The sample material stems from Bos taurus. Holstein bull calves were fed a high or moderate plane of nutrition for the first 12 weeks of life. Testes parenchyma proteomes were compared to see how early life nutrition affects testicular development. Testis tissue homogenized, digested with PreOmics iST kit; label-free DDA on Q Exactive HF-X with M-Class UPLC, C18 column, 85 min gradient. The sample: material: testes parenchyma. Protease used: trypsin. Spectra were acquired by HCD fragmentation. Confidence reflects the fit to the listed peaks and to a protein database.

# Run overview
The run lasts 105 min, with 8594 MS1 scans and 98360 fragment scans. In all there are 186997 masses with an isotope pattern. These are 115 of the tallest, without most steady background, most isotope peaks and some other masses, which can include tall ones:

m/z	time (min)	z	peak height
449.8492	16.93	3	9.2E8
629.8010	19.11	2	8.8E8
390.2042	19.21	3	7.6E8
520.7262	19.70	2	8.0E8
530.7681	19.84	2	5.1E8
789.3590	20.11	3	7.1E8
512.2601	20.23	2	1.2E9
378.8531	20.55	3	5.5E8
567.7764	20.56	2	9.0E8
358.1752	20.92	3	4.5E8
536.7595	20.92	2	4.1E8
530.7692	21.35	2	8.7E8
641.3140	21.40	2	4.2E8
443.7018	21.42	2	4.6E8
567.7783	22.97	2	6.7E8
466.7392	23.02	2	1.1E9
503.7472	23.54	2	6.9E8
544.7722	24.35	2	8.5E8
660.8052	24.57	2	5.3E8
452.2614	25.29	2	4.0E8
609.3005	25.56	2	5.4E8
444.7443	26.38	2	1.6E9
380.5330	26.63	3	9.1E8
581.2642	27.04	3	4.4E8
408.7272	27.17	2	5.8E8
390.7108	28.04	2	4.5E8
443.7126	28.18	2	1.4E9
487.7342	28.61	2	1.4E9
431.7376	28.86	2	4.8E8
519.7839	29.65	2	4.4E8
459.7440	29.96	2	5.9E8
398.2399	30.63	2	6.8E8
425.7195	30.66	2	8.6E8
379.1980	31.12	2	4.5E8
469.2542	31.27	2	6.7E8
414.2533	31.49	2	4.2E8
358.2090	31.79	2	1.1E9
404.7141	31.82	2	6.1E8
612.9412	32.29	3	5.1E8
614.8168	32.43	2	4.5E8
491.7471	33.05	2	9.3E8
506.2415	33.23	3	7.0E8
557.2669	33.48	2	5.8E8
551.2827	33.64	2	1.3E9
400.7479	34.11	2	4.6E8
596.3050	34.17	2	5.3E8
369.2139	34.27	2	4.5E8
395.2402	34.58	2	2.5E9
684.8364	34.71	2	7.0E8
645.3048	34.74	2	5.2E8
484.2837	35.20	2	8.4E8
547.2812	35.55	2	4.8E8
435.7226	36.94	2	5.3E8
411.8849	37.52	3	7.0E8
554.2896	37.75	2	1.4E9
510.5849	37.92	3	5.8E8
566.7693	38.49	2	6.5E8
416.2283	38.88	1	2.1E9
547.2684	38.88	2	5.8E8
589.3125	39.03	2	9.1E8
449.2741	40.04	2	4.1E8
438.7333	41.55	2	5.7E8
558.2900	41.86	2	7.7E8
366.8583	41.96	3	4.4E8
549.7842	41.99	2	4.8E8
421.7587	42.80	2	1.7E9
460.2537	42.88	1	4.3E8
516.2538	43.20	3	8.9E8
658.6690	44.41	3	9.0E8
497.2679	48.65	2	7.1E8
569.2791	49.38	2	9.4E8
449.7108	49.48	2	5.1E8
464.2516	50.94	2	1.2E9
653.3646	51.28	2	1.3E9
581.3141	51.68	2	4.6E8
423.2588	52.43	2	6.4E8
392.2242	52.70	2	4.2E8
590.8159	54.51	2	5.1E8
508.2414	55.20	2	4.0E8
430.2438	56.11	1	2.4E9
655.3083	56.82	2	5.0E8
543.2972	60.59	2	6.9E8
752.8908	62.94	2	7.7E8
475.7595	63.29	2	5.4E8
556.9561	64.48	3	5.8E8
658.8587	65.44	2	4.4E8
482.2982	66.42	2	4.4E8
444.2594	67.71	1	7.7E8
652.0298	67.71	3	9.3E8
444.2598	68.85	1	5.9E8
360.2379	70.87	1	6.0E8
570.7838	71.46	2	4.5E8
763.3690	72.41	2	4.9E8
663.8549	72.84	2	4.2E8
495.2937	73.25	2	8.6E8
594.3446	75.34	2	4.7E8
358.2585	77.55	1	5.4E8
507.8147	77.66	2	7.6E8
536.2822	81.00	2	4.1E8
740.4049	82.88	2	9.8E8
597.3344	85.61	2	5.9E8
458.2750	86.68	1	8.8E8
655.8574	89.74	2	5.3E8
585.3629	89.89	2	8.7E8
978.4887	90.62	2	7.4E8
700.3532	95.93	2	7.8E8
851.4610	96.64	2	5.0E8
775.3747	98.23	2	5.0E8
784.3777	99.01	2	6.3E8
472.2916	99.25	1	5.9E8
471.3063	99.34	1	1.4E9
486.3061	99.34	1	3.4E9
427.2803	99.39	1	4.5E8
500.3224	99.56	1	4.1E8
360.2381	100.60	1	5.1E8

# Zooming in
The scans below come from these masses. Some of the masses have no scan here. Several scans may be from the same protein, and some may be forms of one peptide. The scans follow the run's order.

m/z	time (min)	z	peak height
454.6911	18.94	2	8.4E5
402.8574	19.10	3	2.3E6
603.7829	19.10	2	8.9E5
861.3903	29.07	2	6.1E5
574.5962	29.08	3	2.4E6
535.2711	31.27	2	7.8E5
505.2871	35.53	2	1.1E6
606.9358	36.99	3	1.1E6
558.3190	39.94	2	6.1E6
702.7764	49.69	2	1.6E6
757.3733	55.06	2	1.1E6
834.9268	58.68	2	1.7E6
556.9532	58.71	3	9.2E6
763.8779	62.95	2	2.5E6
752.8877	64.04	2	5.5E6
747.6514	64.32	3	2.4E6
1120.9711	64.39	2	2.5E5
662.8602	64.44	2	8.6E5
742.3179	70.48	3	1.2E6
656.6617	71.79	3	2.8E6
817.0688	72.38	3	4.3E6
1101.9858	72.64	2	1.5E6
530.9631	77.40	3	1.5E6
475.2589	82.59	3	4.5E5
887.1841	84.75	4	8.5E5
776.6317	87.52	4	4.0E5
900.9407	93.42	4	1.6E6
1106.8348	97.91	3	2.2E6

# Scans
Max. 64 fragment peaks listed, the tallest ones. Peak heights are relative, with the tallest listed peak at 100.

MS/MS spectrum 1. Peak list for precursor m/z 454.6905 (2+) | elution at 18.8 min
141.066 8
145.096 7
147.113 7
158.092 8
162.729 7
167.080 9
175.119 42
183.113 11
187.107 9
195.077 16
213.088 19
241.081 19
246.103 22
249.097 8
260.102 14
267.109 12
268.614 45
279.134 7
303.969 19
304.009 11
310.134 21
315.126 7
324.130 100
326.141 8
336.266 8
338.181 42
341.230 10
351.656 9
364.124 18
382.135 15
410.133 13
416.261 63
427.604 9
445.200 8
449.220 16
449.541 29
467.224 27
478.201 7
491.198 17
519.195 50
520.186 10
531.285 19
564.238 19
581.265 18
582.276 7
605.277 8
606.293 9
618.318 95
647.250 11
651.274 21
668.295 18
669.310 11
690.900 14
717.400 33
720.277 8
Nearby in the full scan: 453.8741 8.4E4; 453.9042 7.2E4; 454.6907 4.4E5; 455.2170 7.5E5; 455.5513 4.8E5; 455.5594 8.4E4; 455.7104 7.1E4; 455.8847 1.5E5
Assignments: 175.119: y1 +R, 338.181: y2 +Y, 467.224: y3 +E, 581.265: y4 +N, 668.295: y5 +S, 241.081: b2 +[-17.0265]-QE, 158.092: y1-NH3, 564.238: y4-NH3, 651.274: y5-NH3, 326.141: y5-NH3++, 213.088: a2
Possible peptides:
  [-17.0265]-QESNEYR	99%
Source protein: Vimentin (VIM, P48616)

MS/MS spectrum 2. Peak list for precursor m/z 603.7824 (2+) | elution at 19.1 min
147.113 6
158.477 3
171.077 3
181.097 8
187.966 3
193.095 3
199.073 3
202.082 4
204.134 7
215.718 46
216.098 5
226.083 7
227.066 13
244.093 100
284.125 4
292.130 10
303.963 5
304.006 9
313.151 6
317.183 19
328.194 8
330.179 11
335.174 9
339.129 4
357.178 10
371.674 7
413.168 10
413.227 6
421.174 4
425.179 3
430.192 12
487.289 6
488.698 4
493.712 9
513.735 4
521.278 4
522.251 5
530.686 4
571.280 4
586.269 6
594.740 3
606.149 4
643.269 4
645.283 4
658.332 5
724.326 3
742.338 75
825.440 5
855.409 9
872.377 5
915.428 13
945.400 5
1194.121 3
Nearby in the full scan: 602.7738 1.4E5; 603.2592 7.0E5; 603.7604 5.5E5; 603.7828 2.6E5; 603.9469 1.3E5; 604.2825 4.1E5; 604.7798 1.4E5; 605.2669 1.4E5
Assignments: 147.113: y1 +K, 204.134: y2 +G, 335.174: y3 +M, 521.278: y5 +SV, 658.332: y6 +H, 915.428: y8 +EQ, 522.251: y9++ +Q, 292.130: b2 +YQ, 421.174: b3 +E, 872.377: b7, 513.735: y9-NH3++, 493.712: b8-NH3++
Possible peptides:
  YQEQHSVMGK	99%
Source protein: Peroxisomal biogenesis factor 19 (PEX19, Q3SZD1)

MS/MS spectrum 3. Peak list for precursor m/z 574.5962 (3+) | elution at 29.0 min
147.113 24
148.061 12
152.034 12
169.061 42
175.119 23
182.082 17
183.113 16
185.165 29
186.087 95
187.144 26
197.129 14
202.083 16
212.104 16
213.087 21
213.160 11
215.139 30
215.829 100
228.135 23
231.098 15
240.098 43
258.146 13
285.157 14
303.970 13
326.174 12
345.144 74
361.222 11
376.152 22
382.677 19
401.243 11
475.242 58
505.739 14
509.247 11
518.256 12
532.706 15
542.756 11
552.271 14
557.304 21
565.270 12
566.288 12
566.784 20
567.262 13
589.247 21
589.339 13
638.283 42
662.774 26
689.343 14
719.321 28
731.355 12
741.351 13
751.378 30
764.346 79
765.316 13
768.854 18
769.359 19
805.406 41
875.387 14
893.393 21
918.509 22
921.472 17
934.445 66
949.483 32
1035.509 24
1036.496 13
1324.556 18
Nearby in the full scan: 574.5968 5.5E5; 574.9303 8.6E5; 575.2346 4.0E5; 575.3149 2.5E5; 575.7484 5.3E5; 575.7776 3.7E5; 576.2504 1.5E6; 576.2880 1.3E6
Assignments: 148.061: y1 +E, 765.316: y6, 893.393: y7 +Q, 1324.556: y11, 662.774: y11++, 719.321: y12++ +I, 768.854: y13++ +V, 186.087: b2 +GQ, 285.157: b3 +V, 169.061: b2-NH3, 769.359: y13++ isotope
Possible peptides:
  GQVINETSQHHDDLE	85%
Source protein: Vimentin (VIM, P48616)

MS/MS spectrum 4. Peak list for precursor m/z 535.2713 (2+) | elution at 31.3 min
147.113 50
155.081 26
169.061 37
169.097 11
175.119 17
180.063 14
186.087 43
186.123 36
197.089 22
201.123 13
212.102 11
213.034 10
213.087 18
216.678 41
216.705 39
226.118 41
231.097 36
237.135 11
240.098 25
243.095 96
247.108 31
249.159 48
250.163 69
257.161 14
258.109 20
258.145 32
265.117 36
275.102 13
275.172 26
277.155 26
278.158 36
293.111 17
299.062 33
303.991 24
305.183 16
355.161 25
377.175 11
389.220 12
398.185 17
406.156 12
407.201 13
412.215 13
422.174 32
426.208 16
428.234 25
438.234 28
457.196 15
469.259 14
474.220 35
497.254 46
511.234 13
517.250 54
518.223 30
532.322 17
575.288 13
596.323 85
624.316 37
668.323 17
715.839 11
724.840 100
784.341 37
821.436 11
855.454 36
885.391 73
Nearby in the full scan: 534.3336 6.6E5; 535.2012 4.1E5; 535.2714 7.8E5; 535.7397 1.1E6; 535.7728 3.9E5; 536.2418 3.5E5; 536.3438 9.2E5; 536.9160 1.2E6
Assignments: 474.220: y4, 398.185: b3 +LM[+15.9949]H, 497.254: b4 +V, 596.323: b5 +V, 821.436: b7 +PQ, 231.097: y2-H2O, 457.196: y4-NH3, 532.322: b5-CH4SO, 469.259: a4
Possible peptides:
  LM[+15.9949]HVVPQET	90%
Source protein: Blood-brain barrier large neutral amino acid transporter (SLC7A5, Q9TU26)

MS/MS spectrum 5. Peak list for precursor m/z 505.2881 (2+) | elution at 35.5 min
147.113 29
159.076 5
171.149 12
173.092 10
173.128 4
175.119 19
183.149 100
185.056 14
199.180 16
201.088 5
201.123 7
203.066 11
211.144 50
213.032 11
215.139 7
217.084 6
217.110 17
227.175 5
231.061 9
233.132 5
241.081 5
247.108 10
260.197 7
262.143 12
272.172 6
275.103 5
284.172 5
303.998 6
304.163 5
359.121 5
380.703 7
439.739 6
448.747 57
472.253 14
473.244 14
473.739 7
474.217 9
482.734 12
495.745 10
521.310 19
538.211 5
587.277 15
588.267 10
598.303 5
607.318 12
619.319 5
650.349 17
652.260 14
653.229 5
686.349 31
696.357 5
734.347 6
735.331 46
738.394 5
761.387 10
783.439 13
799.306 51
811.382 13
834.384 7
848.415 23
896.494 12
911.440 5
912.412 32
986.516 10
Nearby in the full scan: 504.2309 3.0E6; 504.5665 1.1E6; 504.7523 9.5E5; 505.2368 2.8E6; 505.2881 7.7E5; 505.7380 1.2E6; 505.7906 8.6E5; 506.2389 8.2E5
Assignments: 147.113: y1 +K, 472.253: y4 +THS, 587.277: y5 +D, 686.349: y6 +V, 896.494: y8 +PL, 448.747: y8++, 211.144: b2 +LP, 439.739: y8-H2O++, 183.149: a2
Possible peptides:
  LPLVDTHSK	99%
Source protein: Vimentin (VIM, P48616)

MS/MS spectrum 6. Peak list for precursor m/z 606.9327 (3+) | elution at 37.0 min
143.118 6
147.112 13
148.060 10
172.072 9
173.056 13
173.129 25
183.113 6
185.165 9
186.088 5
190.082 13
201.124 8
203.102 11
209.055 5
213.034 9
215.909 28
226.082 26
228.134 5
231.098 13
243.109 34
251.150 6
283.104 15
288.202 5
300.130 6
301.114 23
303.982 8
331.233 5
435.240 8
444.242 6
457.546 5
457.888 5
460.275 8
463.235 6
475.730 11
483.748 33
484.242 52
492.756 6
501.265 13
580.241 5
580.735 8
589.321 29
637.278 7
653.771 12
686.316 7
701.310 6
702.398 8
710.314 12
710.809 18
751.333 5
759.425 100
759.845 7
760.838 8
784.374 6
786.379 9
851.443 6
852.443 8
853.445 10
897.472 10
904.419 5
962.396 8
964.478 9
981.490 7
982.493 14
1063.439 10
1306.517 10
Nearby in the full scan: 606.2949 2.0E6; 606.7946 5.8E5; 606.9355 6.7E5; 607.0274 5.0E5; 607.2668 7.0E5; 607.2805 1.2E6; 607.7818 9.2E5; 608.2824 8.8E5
Assignments: 148.060: y1 +E, 962.396: y8, 1063.439: y9 +T, 653.771: y11++ +NE, 710.314: y12++ +I, 759.845: y13++ +V, 173.056: b2 +DG, 301.114: b3 +Q, 701.310: y12-H2O++, 751.333: y13-NH3++, 283.104: b3-H2O
Possible peptides:
  DGQVINETSQHHD[-18.0106]DLE	15%
  DGQVINETSQHHDD[-18.0106]LE	15%
  DGQVINETS[-18.0106]QHHDDLE	10%
Source protein: Vimentin (VIM, P48616), if the peptide is right

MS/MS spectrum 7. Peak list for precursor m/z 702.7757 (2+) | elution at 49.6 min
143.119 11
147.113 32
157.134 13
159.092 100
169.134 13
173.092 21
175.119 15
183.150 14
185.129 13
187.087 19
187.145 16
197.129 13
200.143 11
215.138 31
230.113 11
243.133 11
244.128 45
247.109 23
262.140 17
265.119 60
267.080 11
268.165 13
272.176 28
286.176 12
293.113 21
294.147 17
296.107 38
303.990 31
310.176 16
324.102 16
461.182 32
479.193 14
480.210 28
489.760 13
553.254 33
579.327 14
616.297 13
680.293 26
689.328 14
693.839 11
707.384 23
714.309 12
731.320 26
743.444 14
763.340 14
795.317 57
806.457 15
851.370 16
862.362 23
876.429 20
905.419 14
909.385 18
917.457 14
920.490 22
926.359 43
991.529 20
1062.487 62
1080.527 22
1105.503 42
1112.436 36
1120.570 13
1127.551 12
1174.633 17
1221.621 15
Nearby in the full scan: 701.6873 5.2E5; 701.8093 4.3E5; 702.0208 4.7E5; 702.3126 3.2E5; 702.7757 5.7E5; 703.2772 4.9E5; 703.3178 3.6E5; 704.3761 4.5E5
Assignments: 147.113: y1 +K, 294.147: y2 +M[+15.9949], 480.210: y4 +GE, 680.293: y6 +AE, 795.317: y7 +D, 926.359: y8 +M, 1112.436: y9 +W, 293.113: b2 +EY, 479.193: b3 +W, 616.297: y6-CH4SO, 731.320: y7-CH4SO, 862.362: y8-CH4SO, 461.182: b3-H2O, 265.119: a2, 159.092: imm(W)
Possible peptides:
  EYWMDAEGEM[+15.9949]K	99%
Source protein: Activated RNA polymerase II transcriptional coactivator p15 (SUB1, A0A3Q1MMQ9)

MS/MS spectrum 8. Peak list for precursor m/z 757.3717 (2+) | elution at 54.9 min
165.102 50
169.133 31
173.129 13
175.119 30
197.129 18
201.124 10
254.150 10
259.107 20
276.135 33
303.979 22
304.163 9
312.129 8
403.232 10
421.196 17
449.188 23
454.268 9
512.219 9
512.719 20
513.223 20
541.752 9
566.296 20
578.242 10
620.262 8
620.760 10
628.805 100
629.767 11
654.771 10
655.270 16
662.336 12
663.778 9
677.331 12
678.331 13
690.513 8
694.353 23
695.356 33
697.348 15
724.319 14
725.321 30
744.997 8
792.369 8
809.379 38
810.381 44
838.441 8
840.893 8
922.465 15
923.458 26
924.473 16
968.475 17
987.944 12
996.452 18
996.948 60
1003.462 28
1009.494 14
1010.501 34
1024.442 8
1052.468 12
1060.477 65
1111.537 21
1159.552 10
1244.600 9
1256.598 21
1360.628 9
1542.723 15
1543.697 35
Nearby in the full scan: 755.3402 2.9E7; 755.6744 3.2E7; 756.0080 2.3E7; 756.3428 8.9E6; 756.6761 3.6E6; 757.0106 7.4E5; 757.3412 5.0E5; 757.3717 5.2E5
Assignments: 662.336: y6, 1003.462: y9 +PEN[+0.9840], 1060.477: y10 +G, 1159.552: y11 +V, 1256.598: y12 +P, 628.805: y12++, 454.268: b5
Possible peptides:
  SGLPVGPEN[+0.9840]GEELSK	80%
Source protein: Signal recognition particle receptor subunit alpha (SRPRA, Q3MHE8), if the peptide is right

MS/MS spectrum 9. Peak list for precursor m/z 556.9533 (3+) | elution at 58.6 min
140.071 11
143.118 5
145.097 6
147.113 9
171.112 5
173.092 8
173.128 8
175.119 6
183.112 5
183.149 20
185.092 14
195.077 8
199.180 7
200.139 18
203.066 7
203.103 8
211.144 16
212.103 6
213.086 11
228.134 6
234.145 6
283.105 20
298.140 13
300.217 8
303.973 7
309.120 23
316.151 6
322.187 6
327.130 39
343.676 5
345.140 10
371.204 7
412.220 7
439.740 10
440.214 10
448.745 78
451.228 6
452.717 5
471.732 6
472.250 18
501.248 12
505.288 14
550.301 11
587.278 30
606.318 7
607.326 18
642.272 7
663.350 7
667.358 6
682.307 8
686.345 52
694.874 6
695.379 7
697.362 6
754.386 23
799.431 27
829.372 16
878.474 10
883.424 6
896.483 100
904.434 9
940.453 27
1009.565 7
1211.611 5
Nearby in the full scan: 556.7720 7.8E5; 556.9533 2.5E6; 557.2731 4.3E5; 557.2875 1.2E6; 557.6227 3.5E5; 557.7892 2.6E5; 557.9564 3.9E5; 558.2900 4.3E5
Against scan 5, this peptide measures about 659.28 Da heavier. Shared peaks include that scan's y1, y4, y5, y6, y8 and y8++.
Assignments: 147.113: y1 +K, 234.145: y2 +S, 371.204: y3 +H, 472.250: y4 +T, 587.278: y5 +D, 686.345: y6 +V, 343.676: y6++, 799.431: y7 +L, 896.483: y8 +P, 448.745: y8++, 1009.565: y9 +L, 505.288: y9++, 606.318: y11++ +DS, 345.140: b3 +ETN, 878.474: y8-H2O, 439.740: y8-H2O++, 213.086: b2-H2O, 327.130: b3-H2O, 440.214: b4-H2O, 642.272: b6-H2O, 203.103: a2, 183.149: int(LP-CO), 200.139: int(NL-CO), 203.066: int(DS), 211.144: int(LP), 228.134: int(NL), 298.140: int(LDS-H2O), 316.151: int(LDS), 663.350: int(PLVDTH)
Possible peptides:
  ETNLDSLPLVDTHSK	99%
Source protein: Vimentin (VIM, P48616)
Likely also present: ATGEGFVEFR (2+), giving 173.092: b2, 175.119: y1, 322.187: y2, 451.228: y3, 550.301: y4, 697.362: y5, 754.386: y6, 883.424: y7, 940.453: y8

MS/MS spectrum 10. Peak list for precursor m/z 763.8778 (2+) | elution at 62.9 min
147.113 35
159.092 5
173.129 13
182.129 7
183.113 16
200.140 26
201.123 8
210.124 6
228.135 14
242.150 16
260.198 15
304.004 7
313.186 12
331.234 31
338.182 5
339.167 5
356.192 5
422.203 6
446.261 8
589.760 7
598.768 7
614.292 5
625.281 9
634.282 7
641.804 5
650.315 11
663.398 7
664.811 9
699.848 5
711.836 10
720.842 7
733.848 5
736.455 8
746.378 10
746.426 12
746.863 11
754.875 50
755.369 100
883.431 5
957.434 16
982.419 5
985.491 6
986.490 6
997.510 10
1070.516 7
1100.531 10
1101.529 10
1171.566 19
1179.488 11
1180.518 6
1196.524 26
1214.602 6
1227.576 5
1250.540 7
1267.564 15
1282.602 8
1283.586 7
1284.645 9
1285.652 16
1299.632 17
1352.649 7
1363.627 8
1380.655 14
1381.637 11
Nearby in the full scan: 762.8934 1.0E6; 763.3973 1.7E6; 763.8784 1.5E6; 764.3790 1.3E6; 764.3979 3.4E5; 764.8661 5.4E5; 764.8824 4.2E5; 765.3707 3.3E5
Assignments: 147.113: y1 +K, 260.198: y2 +L, 331.234: y3 +A, 446.261: y4 +D, 957.434: y8, 1070.516: y9 +L, 1171.566: y10 +T, 1299.632: y11 +Q, 650.315: y11++, 699.848: y12++ +V, 228.135: b2 +QV, 356.192: b3 +Q, 1196.524: b10, 1267.564: b11 +A, 1380.655: b12 +L, 1282.602: y11-NH3, 641.804: y11-NH3++, 210.124: b2-H2O, 338.182: b3-H2O, 339.167: b3-NH3, 1179.488: b10-NH3, 1250.540: b11-NH3, 1363.627: b12-NH3, 200.140: a2, 1352.649: a12, 754.875: prec-H2O++, 755.369: prec-NH3++
Possible peptides:
  QVQTLTC[+57.0215]EVDALK with a sodium ion in place of a proton (+21.982 Da); the site is not settled	90%
Source protein: Vimentin (VIM, P48616)

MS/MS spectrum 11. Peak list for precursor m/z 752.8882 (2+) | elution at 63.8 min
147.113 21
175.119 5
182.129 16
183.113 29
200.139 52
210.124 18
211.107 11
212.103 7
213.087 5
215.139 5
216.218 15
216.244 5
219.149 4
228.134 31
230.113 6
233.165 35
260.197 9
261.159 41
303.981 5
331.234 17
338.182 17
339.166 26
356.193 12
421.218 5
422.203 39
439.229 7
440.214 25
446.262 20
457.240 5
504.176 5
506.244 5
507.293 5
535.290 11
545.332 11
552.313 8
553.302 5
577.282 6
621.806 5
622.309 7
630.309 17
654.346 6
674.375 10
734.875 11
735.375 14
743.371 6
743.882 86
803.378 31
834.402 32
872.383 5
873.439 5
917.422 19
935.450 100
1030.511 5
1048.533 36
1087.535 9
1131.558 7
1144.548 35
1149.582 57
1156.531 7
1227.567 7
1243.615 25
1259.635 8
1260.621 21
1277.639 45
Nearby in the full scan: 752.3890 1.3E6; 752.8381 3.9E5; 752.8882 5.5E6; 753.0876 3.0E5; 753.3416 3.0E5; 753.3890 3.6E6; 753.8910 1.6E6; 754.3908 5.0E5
Against scan 10, the neutral mass is about 21.98 Da lighter. Recurring here: that scan's b2, b3, y1, y2, y3 and y4. Shifted by that mass: that scan's y8 to 935.450, y9 to 1048.533, y10 to 1149.582, y11 to 1277.639.
Assignments: 147.113: y1 +K, 260.197: y2 +L, 331.234: y3 +A, 446.262: y4 +D, 545.332: y5 +V, 674.375: y6 +E, 834.402: y7 +C[+57.0215], 935.450: y8 +T, 1048.533: y9 +L, 1149.582: y10 +T, 1277.639: y11 +Q, 228.134: b2 +QV, 356.193: b3 +Q, 457.240: b4 +T, 1259.635: y11-H2O, 1260.621: y11-NH3, 210.124: b2-H2O, 211.107: b2-NH3, 338.182: b3-H2O, 339.166: b3-NH3, 439.229: b4-H2O, 440.214: b4-NH3, 552.313: b5-H2O, 553.302: b5-NH3, 654.346: b6-NH3, 1156.531: b10-H2O, 1227.567: b11-H2O, 200.139: a2, 743.882: prec-H2O++, 212.103: int(QT-H2O), 215.139: int(TL), 230.113: int(QT), 504.176: int(C[+57.0215]EVD)
Possible peptides:
  QVQTLTC[+57.0215]EVDALK	99%
Source protein: Vimentin (VIM, P48616)

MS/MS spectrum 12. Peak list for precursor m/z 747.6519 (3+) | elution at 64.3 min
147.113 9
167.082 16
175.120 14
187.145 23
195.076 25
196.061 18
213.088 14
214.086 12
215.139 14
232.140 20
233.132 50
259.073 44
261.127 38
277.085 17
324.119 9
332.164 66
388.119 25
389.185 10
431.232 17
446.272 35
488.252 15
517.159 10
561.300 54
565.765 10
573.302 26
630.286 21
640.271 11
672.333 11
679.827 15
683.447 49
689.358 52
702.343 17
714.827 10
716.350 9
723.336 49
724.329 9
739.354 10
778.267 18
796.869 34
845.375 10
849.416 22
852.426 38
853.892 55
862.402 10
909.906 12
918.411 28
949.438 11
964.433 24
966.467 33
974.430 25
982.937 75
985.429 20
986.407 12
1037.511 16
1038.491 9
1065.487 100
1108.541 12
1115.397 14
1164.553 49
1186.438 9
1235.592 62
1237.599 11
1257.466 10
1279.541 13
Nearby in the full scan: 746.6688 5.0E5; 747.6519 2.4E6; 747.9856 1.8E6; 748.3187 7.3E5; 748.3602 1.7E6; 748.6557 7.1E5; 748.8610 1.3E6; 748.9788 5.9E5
Assignments: 175.120: y1 +R, 232.140: y2 +G, 446.272: y4 +TI, 561.300: y5 +D, 689.358: y6 +Q, 852.426: y7 +Y, 966.467: y8 +N, 1037.511: y9 +A, 1108.541: y10 +A, 630.286: y11++ +E[+21.9819], 679.827: y12++ +V, 723.336: y13++ +S, 796.869: y14++ +F, 853.892: y15++ +N, 918.411: y16++ +E, 982.937: y17++ +E, 277.085: b2 +EM[+15.9949], 672.333: y6-NH3, 949.438: y8-NH3, 714.827: y13-NH3++, 845.375: y15-NH3++, 909.906: y16-NH3++, 974.430: y17-NH3++, 213.088: b2-CH4SO, 259.073: b2-H2O, 388.119: b3-H2O, 517.159: b4-H2O, 778.267: b6-H2O, 1115.397: b9-H2O, 1186.438: b10-H2O, 1257.466: b11-H2O, 187.145: int(TI-CO), 215.139: int(TI)
Possible peptides:
  EM[+15.9949]EENFSVEAANYQDTIGR, carrying a sodium ion in place of a proton (+21.982 Da) at an undetermined site	90%
Source protein: Vimentin (VIM, P48616)

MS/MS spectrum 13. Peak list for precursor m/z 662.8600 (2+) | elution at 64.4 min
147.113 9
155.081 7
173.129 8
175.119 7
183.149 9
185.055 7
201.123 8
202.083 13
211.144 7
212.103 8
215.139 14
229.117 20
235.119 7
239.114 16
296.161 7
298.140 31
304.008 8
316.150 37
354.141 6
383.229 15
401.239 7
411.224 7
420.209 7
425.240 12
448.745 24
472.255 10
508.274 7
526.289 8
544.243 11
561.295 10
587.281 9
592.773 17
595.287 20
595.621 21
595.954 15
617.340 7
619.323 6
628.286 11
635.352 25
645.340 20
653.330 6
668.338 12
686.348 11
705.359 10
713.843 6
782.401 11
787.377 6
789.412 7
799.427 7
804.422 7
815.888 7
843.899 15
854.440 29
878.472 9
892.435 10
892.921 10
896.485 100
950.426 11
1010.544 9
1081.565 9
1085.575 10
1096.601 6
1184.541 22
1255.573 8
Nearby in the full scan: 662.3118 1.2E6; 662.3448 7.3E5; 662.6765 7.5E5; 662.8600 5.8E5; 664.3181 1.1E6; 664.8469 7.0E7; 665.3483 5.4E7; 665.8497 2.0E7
Against scan 5, the neutral mass is about 315.14 Da heavier. The peaks in common include scan 5's y1, y4, y5, y6, y8 and y8++. Moved by the same mass: scan 5's b2 to 526.289 (b5 here).
Assignments: 147.113: y1 +K, 472.255: y4 +THS, 587.281: y5 +D, 686.348: y6 +V, 799.427: y7 +L, 896.485: y8 +P, 448.745: y8++, 1096.601: y10 +SL, 229.117: b2 +LD, 316.150: b3 +S, 526.289: b5 +LP, 668.338: y6-H2O, 782.401: y7-NH3, 878.472: y8-H2O, 298.140: b3-H2O, 411.224: b4-H2O, 508.274: b5-H2O, 201.123: a2, 354.141: int(DTH), 425.240: int(PLVD)
Possible peptides:
  LDSLPLVDTHSK	99%
Source protein: Vimentin (VIM, P48616)

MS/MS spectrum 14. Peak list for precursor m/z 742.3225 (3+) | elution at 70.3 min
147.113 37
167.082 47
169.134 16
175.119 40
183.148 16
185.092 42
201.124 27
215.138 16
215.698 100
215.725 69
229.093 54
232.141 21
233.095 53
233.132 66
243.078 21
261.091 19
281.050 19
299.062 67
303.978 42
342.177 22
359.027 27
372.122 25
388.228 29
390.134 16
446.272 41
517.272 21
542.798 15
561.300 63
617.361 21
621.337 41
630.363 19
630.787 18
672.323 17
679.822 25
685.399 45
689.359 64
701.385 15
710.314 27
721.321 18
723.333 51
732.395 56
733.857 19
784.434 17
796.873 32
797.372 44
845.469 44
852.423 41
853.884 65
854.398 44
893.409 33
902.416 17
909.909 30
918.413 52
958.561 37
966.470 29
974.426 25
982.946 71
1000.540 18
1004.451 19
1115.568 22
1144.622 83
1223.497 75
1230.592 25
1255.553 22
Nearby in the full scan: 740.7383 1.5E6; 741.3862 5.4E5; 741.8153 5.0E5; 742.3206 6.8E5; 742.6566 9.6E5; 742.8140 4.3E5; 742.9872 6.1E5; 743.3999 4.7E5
Against scan 12, the neutral mass is about 15.99 Da lighter. Shared peaks include scan 12's y6, y7, y8, y12++, y13++, y14++, y15++ and y16++. Moved by the same mass: scan 12's b2 to 261.091.
Assignments: 175.119: y1 +R, 232.141: y2 +G, 446.272: y4 +TI, 561.300: y5 +D, 689.359: y6 +Q, 852.423: y7 +Y, 966.470: y8 +N, 679.822: y12++, 723.333: y13++ +S, 796.873: y14++ +F, 853.884: y15++ +N, 918.413: y16++ +E, 261.091: b2 +EM, 390.134: b3 +E, 909.909: y16-NH3++, 974.426: y17-NH3++, 243.078: b2-H2O, 372.122: b3-H2O, 233.095: a2, 797.372: y14++ isotope
Possible peptides:
  EMEENFSVEAANYQDTIGR with a sodium ion in place of a proton (+21.982 Da) (unlocalised)	90%
Source protein: Vimentin (VIM, P48616)

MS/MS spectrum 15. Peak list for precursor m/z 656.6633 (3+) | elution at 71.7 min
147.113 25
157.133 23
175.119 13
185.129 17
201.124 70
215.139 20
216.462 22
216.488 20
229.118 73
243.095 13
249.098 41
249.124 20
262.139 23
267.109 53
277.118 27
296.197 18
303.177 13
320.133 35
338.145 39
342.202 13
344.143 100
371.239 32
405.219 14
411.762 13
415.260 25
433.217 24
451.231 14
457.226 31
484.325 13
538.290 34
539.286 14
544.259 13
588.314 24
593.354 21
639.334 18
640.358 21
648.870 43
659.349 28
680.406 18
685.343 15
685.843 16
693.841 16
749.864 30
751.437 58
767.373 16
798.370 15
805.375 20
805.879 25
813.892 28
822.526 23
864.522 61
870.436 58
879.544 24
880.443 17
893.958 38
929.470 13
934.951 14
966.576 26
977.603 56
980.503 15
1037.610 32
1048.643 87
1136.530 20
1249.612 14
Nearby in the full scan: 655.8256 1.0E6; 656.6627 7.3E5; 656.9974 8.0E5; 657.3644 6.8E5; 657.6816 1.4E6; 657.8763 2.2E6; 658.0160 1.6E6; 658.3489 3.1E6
Assignments: 147.113: y1 +K, 262.139: y2 +D, 538.290: y4 +YI, 685.343: y11++, 749.864: y12++ +E, 813.892: y13++ +Q, 870.436: y14++ +L, 934.951: y15++ +E, 229.118: b2 +VE, 342.202: b3 +L, 805.375: y13-NH3++, 201.124: a2, 685.843: y11++ isotope, 805.879: y13-NH3++ isotope
Possible peptides:
  VELQELNDRFAN[+0.9840]YIDK	95%
Source protein: Vimentin (VIM, P48616)

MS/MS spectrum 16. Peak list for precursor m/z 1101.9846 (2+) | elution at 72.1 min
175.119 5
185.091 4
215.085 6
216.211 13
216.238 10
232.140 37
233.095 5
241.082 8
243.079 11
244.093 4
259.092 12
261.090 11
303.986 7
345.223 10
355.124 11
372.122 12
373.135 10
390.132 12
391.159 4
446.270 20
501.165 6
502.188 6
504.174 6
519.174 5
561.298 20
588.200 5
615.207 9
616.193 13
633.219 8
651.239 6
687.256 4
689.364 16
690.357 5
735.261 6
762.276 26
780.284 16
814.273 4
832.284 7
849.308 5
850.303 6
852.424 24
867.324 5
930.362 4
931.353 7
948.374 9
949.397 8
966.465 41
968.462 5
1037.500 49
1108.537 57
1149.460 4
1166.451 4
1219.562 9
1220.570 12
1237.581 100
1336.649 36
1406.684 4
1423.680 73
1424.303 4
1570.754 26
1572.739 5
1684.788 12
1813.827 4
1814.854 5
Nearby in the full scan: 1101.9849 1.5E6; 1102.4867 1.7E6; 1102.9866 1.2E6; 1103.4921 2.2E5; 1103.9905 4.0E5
Relative to scan 14, this peptide measures about 21.99 Da lighter. Recurring here: scan 14's b3, y1, y2, y4, y5, y6, y7 and y8.
Assignments: 175.119: y1 +R, 232.140: y2 +G, 345.223: y3 +I, 446.270: y4 +T, 561.298: y5 +D, 689.364: y6 +Q, 852.424: y7 +Y, 966.465: y8 +N, 1037.500: y9 +A, 1108.537: y10 +A, 1237.581: y11 +E, 1336.649: y12 +V, 1423.680: y13 +S, 1570.754: y14 +F, 1684.788: y15 +N, 1813.827: y16 +E, 261.090: b2 +EM, 390.132: b3 +E, 519.174: b4 +E, 633.219: b5 +N, 780.284: b6 +F, 867.324: b7 +S, 1219.562: y11-H2O, 243.079: b2-H2O, 372.122: b3-H2O, 501.165: b4-H2O, 615.207: b5-H2O, 616.193: b5-NH3, 762.276: b6-H2O, 849.308: b7-H2O, 948.374: b8-H2O, 233.095: a2, 241.082: int(EE-H2O), 244.093: int(EN), 259.092: int(EE), 355.124: int(EEN-H2O), 373.135: int(EEN), 391.159: int(ENF), 504.174: int(MEEN), 1220.570: y11-H2O isotope
Possible peptides:
  EMEENFSVEAANYQDTIGR	99%
Source protein: Vimentin (VIM, P48616)

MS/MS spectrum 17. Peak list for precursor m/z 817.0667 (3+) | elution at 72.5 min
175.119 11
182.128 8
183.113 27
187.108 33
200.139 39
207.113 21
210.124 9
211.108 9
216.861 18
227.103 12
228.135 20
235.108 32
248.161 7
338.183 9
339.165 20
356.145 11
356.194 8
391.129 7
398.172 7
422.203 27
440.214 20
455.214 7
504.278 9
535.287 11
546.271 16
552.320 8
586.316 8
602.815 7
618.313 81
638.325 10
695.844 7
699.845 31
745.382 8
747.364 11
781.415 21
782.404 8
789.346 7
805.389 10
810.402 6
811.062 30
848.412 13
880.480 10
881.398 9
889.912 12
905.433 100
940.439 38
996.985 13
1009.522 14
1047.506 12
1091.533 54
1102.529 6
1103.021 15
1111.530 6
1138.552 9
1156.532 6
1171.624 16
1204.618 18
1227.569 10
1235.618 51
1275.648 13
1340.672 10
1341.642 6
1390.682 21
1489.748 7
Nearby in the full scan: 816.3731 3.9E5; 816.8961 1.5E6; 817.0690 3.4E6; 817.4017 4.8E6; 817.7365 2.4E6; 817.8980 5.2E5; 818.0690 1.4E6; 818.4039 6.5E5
Compared with scan 11, this peptide measures about 944.42 Da heavier. The peaks in common include that scan's b2 and b3. Shifted by that mass: scan 11's y1 to 1091.533 (y9 here), y2 to 1204.618 (y10 here), y3 to 1275.648 (y11 here), y4 to 1390.682 (y12 here), y5 to 1489.748 (y13 here).
Assignments: 175.119: y1 +R, 504.278: y4 +SLE, 747.364: y6 +NE, 848.412: y7 +T, 905.433: y8 +G, 1091.533: y9 +K[+58.0055], 546.271: y9++, 1204.618: y10 +L, 602.815: y10++, 1275.648: y11 +A, 638.325: y11++, 1390.682: y12 +D, 695.844: y12++, 1489.748: y13 +V, 745.382: y13++, 889.912: y15++ +C[+57.0215]E, 940.439: y16++ +T, 996.985: y17++ +L, 1047.506: y18++ +T, 1111.530: y19++ +Q, 228.135: b2 +QV, 356.194: b3 +Q, 881.398: y15-NH3++, 1102.529: y19-H2O++, 1103.021: y19-NH3++, 210.124: b2-H2O, 211.108: b2-NH3, 338.183: b3-H2O, 339.165: b3-NH3, 440.214: b4-NH3, 552.320: b5-H2O, 1156.532: b10-H2O, 1227.569: b11-H2O, 1341.642: b12-NH3, 200.139: a2, 811.062: prec-H2O+++, 391.129: int(TC[+57.0215]E)
Possible peptides:
  QVQTLTC[+57.0215]EVDALK[+58.0055]GTNESLER	75%
Source protein: Vimentin (VIM, P48616), if the peptide is right

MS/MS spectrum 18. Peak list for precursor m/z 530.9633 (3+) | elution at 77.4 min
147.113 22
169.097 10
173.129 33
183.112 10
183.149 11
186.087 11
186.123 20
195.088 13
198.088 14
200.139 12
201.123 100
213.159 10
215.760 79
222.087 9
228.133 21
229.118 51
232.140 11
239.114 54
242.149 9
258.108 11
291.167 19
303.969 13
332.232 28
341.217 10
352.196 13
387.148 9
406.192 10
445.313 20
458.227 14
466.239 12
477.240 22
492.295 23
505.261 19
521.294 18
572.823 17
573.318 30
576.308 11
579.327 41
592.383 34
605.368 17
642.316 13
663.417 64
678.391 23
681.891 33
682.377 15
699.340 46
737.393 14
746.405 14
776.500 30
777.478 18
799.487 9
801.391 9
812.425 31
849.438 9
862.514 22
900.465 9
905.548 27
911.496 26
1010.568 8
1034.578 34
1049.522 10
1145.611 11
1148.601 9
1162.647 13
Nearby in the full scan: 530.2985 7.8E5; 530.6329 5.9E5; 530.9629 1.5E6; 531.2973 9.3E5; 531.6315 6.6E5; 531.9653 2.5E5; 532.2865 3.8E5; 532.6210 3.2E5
Assignments: 147.113: y1 +K, 332.232: y2 +K[+57.0215], 445.313: y3 +L, 592.383: y4 +F, 663.417: y5 +A, 776.500: y6 +I, 905.548: y7 +E, 1034.578: y8 +E, 1162.647: y9 +Q, 681.891: y11++ +SL, 746.405: y12++ +E, 229.118: b2 +VE, 1145.611: y9-NH3, 572.823: y9-H2O++, 573.318: y9-NH3++, 737.393: y12-H2O++, 201.123: a2, 387.148: int(QEE), 458.227: int(ESLQ)
Possible peptides:
  VESLQEEIAFLK[+57.0215]K	85%
Source protein: Vimentin (VIM, P48616)

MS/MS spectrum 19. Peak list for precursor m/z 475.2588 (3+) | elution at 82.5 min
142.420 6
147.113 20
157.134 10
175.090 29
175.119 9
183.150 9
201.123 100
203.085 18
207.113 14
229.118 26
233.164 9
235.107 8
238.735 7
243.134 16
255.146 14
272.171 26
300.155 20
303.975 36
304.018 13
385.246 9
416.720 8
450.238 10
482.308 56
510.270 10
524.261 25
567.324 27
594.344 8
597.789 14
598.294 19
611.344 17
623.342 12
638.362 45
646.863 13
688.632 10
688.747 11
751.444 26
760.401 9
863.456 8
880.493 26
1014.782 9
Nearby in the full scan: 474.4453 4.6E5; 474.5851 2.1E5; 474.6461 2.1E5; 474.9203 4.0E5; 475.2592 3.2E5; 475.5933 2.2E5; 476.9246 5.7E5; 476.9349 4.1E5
Assignments: 147.113: y1 +K, 567.324: y4 +TYR, 638.362: y5 +A, 751.444: y6 +I, 880.493: y7 +E, 611.344: y10++ +LDI, 646.863: y11++ +A, 203.085: b2 +MA, 863.456: y7-NH3, 175.090: a2, 300.155: int(ALD)
Possible peptides:
  MALDIEIATYRK	99%
Source protein: Vimentin (VIM, P48616) (or a close relative)

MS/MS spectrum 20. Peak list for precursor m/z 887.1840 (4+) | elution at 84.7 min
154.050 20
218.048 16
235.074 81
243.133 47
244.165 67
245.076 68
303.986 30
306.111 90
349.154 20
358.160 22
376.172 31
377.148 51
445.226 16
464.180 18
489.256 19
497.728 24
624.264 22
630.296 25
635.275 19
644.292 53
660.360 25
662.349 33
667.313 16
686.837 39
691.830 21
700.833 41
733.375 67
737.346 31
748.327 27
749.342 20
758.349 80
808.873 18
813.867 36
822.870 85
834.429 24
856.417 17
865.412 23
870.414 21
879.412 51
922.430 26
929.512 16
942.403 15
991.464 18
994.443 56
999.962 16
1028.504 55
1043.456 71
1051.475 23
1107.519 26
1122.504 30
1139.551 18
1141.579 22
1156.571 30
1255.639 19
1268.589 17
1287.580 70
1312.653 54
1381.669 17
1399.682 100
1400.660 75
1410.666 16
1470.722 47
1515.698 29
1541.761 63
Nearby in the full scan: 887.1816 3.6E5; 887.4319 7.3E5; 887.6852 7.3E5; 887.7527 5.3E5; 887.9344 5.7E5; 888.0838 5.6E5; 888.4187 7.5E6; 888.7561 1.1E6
Assignments: 445.226: y4, 660.360: y6 +SK, 999.962: y17++, 624.264: b5, 737.346: b6 +I, 865.412: b7 +Q, 994.443: b8 +E, 497.728: b8++, 1107.519: b9 +L, 991.464: y17-NH3++
Possible peptides:
  LHDEEIQELQAQIQEQHVQIDM[+15.9949]DVSKPDLT	90%
Source protein: Vimentin (VIM, P48616)

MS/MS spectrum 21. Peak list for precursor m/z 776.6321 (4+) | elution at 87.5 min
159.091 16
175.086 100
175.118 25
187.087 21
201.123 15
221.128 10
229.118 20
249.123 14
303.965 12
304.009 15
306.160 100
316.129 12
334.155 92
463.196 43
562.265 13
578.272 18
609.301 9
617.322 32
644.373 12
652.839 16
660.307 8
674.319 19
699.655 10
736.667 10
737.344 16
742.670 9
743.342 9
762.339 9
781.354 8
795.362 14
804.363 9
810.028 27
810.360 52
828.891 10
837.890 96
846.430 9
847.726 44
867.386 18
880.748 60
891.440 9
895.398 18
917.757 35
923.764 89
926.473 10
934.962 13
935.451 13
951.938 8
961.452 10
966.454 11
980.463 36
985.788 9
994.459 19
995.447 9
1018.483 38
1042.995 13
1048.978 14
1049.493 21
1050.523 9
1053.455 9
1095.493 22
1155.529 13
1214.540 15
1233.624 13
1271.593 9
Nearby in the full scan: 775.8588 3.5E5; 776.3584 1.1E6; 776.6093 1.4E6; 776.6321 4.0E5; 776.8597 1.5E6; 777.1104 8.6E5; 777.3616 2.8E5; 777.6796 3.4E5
Assignments: 935.451: y8, 934.962: y16++, 737.344: b6, 994.459: b8 +QE, 562.265: y5-NH3, 609.301: b10-H2O++, 966.454: a8
Possible peptides:
  LHDEEIQELQAQIQEQHVQIDMDVSK	25%
Source protein: Vimentin (VIM, P48616), if the peptide is right

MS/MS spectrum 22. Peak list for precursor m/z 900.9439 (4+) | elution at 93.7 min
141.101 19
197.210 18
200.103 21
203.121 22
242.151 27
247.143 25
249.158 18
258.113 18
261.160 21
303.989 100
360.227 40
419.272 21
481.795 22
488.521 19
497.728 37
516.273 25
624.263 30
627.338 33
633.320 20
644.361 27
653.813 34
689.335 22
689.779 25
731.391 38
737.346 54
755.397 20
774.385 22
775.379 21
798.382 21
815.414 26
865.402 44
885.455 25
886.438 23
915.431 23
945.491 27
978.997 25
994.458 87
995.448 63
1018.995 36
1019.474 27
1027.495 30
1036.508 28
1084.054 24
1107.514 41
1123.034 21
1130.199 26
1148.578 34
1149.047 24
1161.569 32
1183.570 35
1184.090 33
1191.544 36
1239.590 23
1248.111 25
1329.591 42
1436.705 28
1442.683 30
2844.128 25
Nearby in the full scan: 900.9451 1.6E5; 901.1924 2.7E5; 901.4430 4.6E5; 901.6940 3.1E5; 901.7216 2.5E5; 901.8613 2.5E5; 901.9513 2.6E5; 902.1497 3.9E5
Relative to scan 20, this peptide measures about 55.04 Da heavier. The peaks in common include that scan's b5, b6, b7, b8, b8++ and b9. Shifted by that mass, divided by the ion's charge: that scan's y17++ to 1027.495 (y18++ here).
Assignments: 516.273: y5, 644.361: y6 +K, 731.391: y7 +S, 945.491: y9 +DV, 1191.544: y11 +DM, 1027.495: y18++, 1084.054: y19++ +I, 1183.570: y21++ +AQ, 624.263: b5, 737.346: b6 +I, 865.402: b7 +Q, 994.458: b8 +E, 497.728: b8++, 1107.514: b9 +L, 653.813: b11++ +QA, 774.385: b13++ +QI, 1149.047: b19++, 627.338: y6-NH3, 1018.995: y18-NH3++
Possible peptides:
  LHDEEIQELQAQIQEQHVQIDMDVSKPDLTA	99%
Source protein: Vimentin (VIM, P48616)

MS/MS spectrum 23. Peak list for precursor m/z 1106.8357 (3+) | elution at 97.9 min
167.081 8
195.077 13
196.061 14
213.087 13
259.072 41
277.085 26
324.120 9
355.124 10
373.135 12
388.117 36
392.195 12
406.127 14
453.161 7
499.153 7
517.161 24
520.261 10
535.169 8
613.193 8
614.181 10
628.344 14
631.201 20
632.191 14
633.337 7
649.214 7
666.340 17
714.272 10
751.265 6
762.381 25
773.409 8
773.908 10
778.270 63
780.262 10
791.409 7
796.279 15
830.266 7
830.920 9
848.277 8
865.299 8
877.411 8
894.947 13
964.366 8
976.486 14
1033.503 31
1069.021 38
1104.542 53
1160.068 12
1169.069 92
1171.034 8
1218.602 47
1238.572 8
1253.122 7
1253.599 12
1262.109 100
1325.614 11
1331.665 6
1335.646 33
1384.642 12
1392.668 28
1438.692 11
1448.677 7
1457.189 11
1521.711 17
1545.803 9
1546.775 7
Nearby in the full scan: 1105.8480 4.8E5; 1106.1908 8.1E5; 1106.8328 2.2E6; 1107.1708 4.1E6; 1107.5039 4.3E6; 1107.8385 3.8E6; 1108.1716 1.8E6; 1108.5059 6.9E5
Compared with scan 12, the neutral mass is about 1077.55 Da heavier. Shared peaks include that scan's b2. Shifted by that mass, divided by the ion's charge: that scan's y11++ to 1169.069 (y20++ here), y12++ to 1218.602 (y21++ here), y13++ to 1262.109 (y22++ here), y14++ to 1335.646 (y23++ here), y15++ to 1392.668 (y24++ here).
Assignments: 392.195: y3 +NMK, 520.261: y4 +Q, 633.337: y5 +I, 762.381: y6 +E, 877.411: y7 +D, 1331.665: y11, 666.340: y11++, 1545.803: y13 +TI, 773.409: y13++, 830.920: y14++ +D, 894.947: y15++ +Q, 976.486: y16++ +Y, 1033.503: y17++ +N, 1069.021: y18++ +A, 1104.542: y19++ +A, 1169.069: y20++ +E, 1218.602: y21++ +V, 1262.109: y22++ +S, 1335.646: y23++ +F, 1392.668: y24++ +N, 1457.189: y25++ +E, 1521.711: y26++ +E, 277.085: b2 +EM[+15.9949], 406.127: b3 +E, 535.169: b4 +E, 649.214: b5 +N, 796.279: b6 +F, 1160.068: y20-H2O++, 1253.122: y22-H2O++, 1253.599: y22-NH3++, 1448.677: y25-NH3++, 213.087: b2-CH4SO, 259.072: b2-H2O, 388.117: b3-H2O, 517.161: b4-H2O, 631.201: b5-H2O, 632.191: b5-NH3, 778.270: b6-H2O, 865.299: b7-H2O, 964.366: b8-H2O, 355.124: int(EEN-H2O), 373.135: int(EEN), 773.908: y13++ isotope
Possible peptides:
  EM[+15.9949]EENFSVEAANYQDTIGRLQDEIQNMK	99%
Source protein: Vimentin (VIM, P48616)

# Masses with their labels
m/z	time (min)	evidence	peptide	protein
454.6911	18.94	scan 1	[-17.0265]-QESNEYR	VIM
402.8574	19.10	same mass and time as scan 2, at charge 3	YQEQHSVMGK	PEX19
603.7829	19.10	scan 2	YQEQHSVMGK	PEX19
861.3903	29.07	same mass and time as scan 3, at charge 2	GQVINETSQHHDDLE	VIM
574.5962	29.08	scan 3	GQVINETSQHHDDLE	VIM
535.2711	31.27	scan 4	LM[+15.9949]HVVPQET	SLC7A5
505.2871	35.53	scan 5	LPLVDTHSK	VIM
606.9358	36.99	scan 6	DGQVINETSQHHD[-18.0106]DLE (only a guess)	VIM, if the peptide is right
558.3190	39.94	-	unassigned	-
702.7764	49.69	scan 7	EYWMDAEGEM[+15.9949]K	SUB1
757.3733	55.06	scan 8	SGLPVGPEN[+0.9840]GEELSK (uncertain)	SRPRA, if the peptide is right
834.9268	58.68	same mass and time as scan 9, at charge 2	ETNLDSLPLVDTHSK	VIM
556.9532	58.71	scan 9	ETNLDSLPLVDTHSK	VIM
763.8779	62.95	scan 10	QVQTLTC[+57.0215]EVDALK with a sodium ion in place of a proton (+21.982 Da); the site is not settled	VIM
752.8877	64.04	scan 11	QVQTLTC[+57.0215]EVDALK	VIM
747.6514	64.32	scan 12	EM[+15.9949]EENFSVEAANYQDTIGR with a sodium ion in place of a proton (+21.982 Da); the site is not settled	VIM
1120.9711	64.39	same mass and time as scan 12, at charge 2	EM[+15.9949]EENFSVEAANYQDTIGR with a sodium ion in place of a proton (+21.982 Da); the site is not settled	VIM
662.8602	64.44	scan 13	LDSLPLVDTHSK	VIM
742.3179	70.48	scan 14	EMEENFSVEAANYQDTIGR with a sodium ion in place of a proton (+21.982 Da); the site is not settled	VIM
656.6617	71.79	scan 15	VELQELNDRFAN[+0.9840]YIDK	VIM
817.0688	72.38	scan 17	QVQTLTC[+57.0215]EVDALK[+58.0055]GTNESLER (uncertain)	VIM, if the peptide is right
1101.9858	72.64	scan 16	EMEENFSVEAANYQDTIGR	VIM
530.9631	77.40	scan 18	VESLQEEIAFLK[+57.0215]K	VIM
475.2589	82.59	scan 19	MALDIEIATYRK	VIM (or a close relative)
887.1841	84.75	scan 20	LHDEEIQELQAQIQEQHVQIDM[+15.9949]DVSKPDLT	VIM
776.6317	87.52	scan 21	LHDEEIQELQAQIQEQHVQIDMDVSK (only a guess)	VIM, if the peptide is right
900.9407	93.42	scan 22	LHDEEIQELQAQIQEQHVQIDMDVSKPDLTA	VIM
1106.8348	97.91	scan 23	EM[+15.9949]EENFSVEAANYQDTIGRLQDEIQNMK	VIM

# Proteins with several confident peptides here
- Scans 1, 3, 5, 9, 10, 11, 12, 13, 14, 15, 16, 18, 19, 20, 22 and 23: 13 peptides of Vimentin (VIM, P48616). These scans cover residues 105-120, 224-267, 314-320, 322-334, 346-373, 391-402, 425-439 and 452-466 of its 466 residues. 1 of the peptides could also come from a close relative. Scans 6, 17 and 21 may belong here too.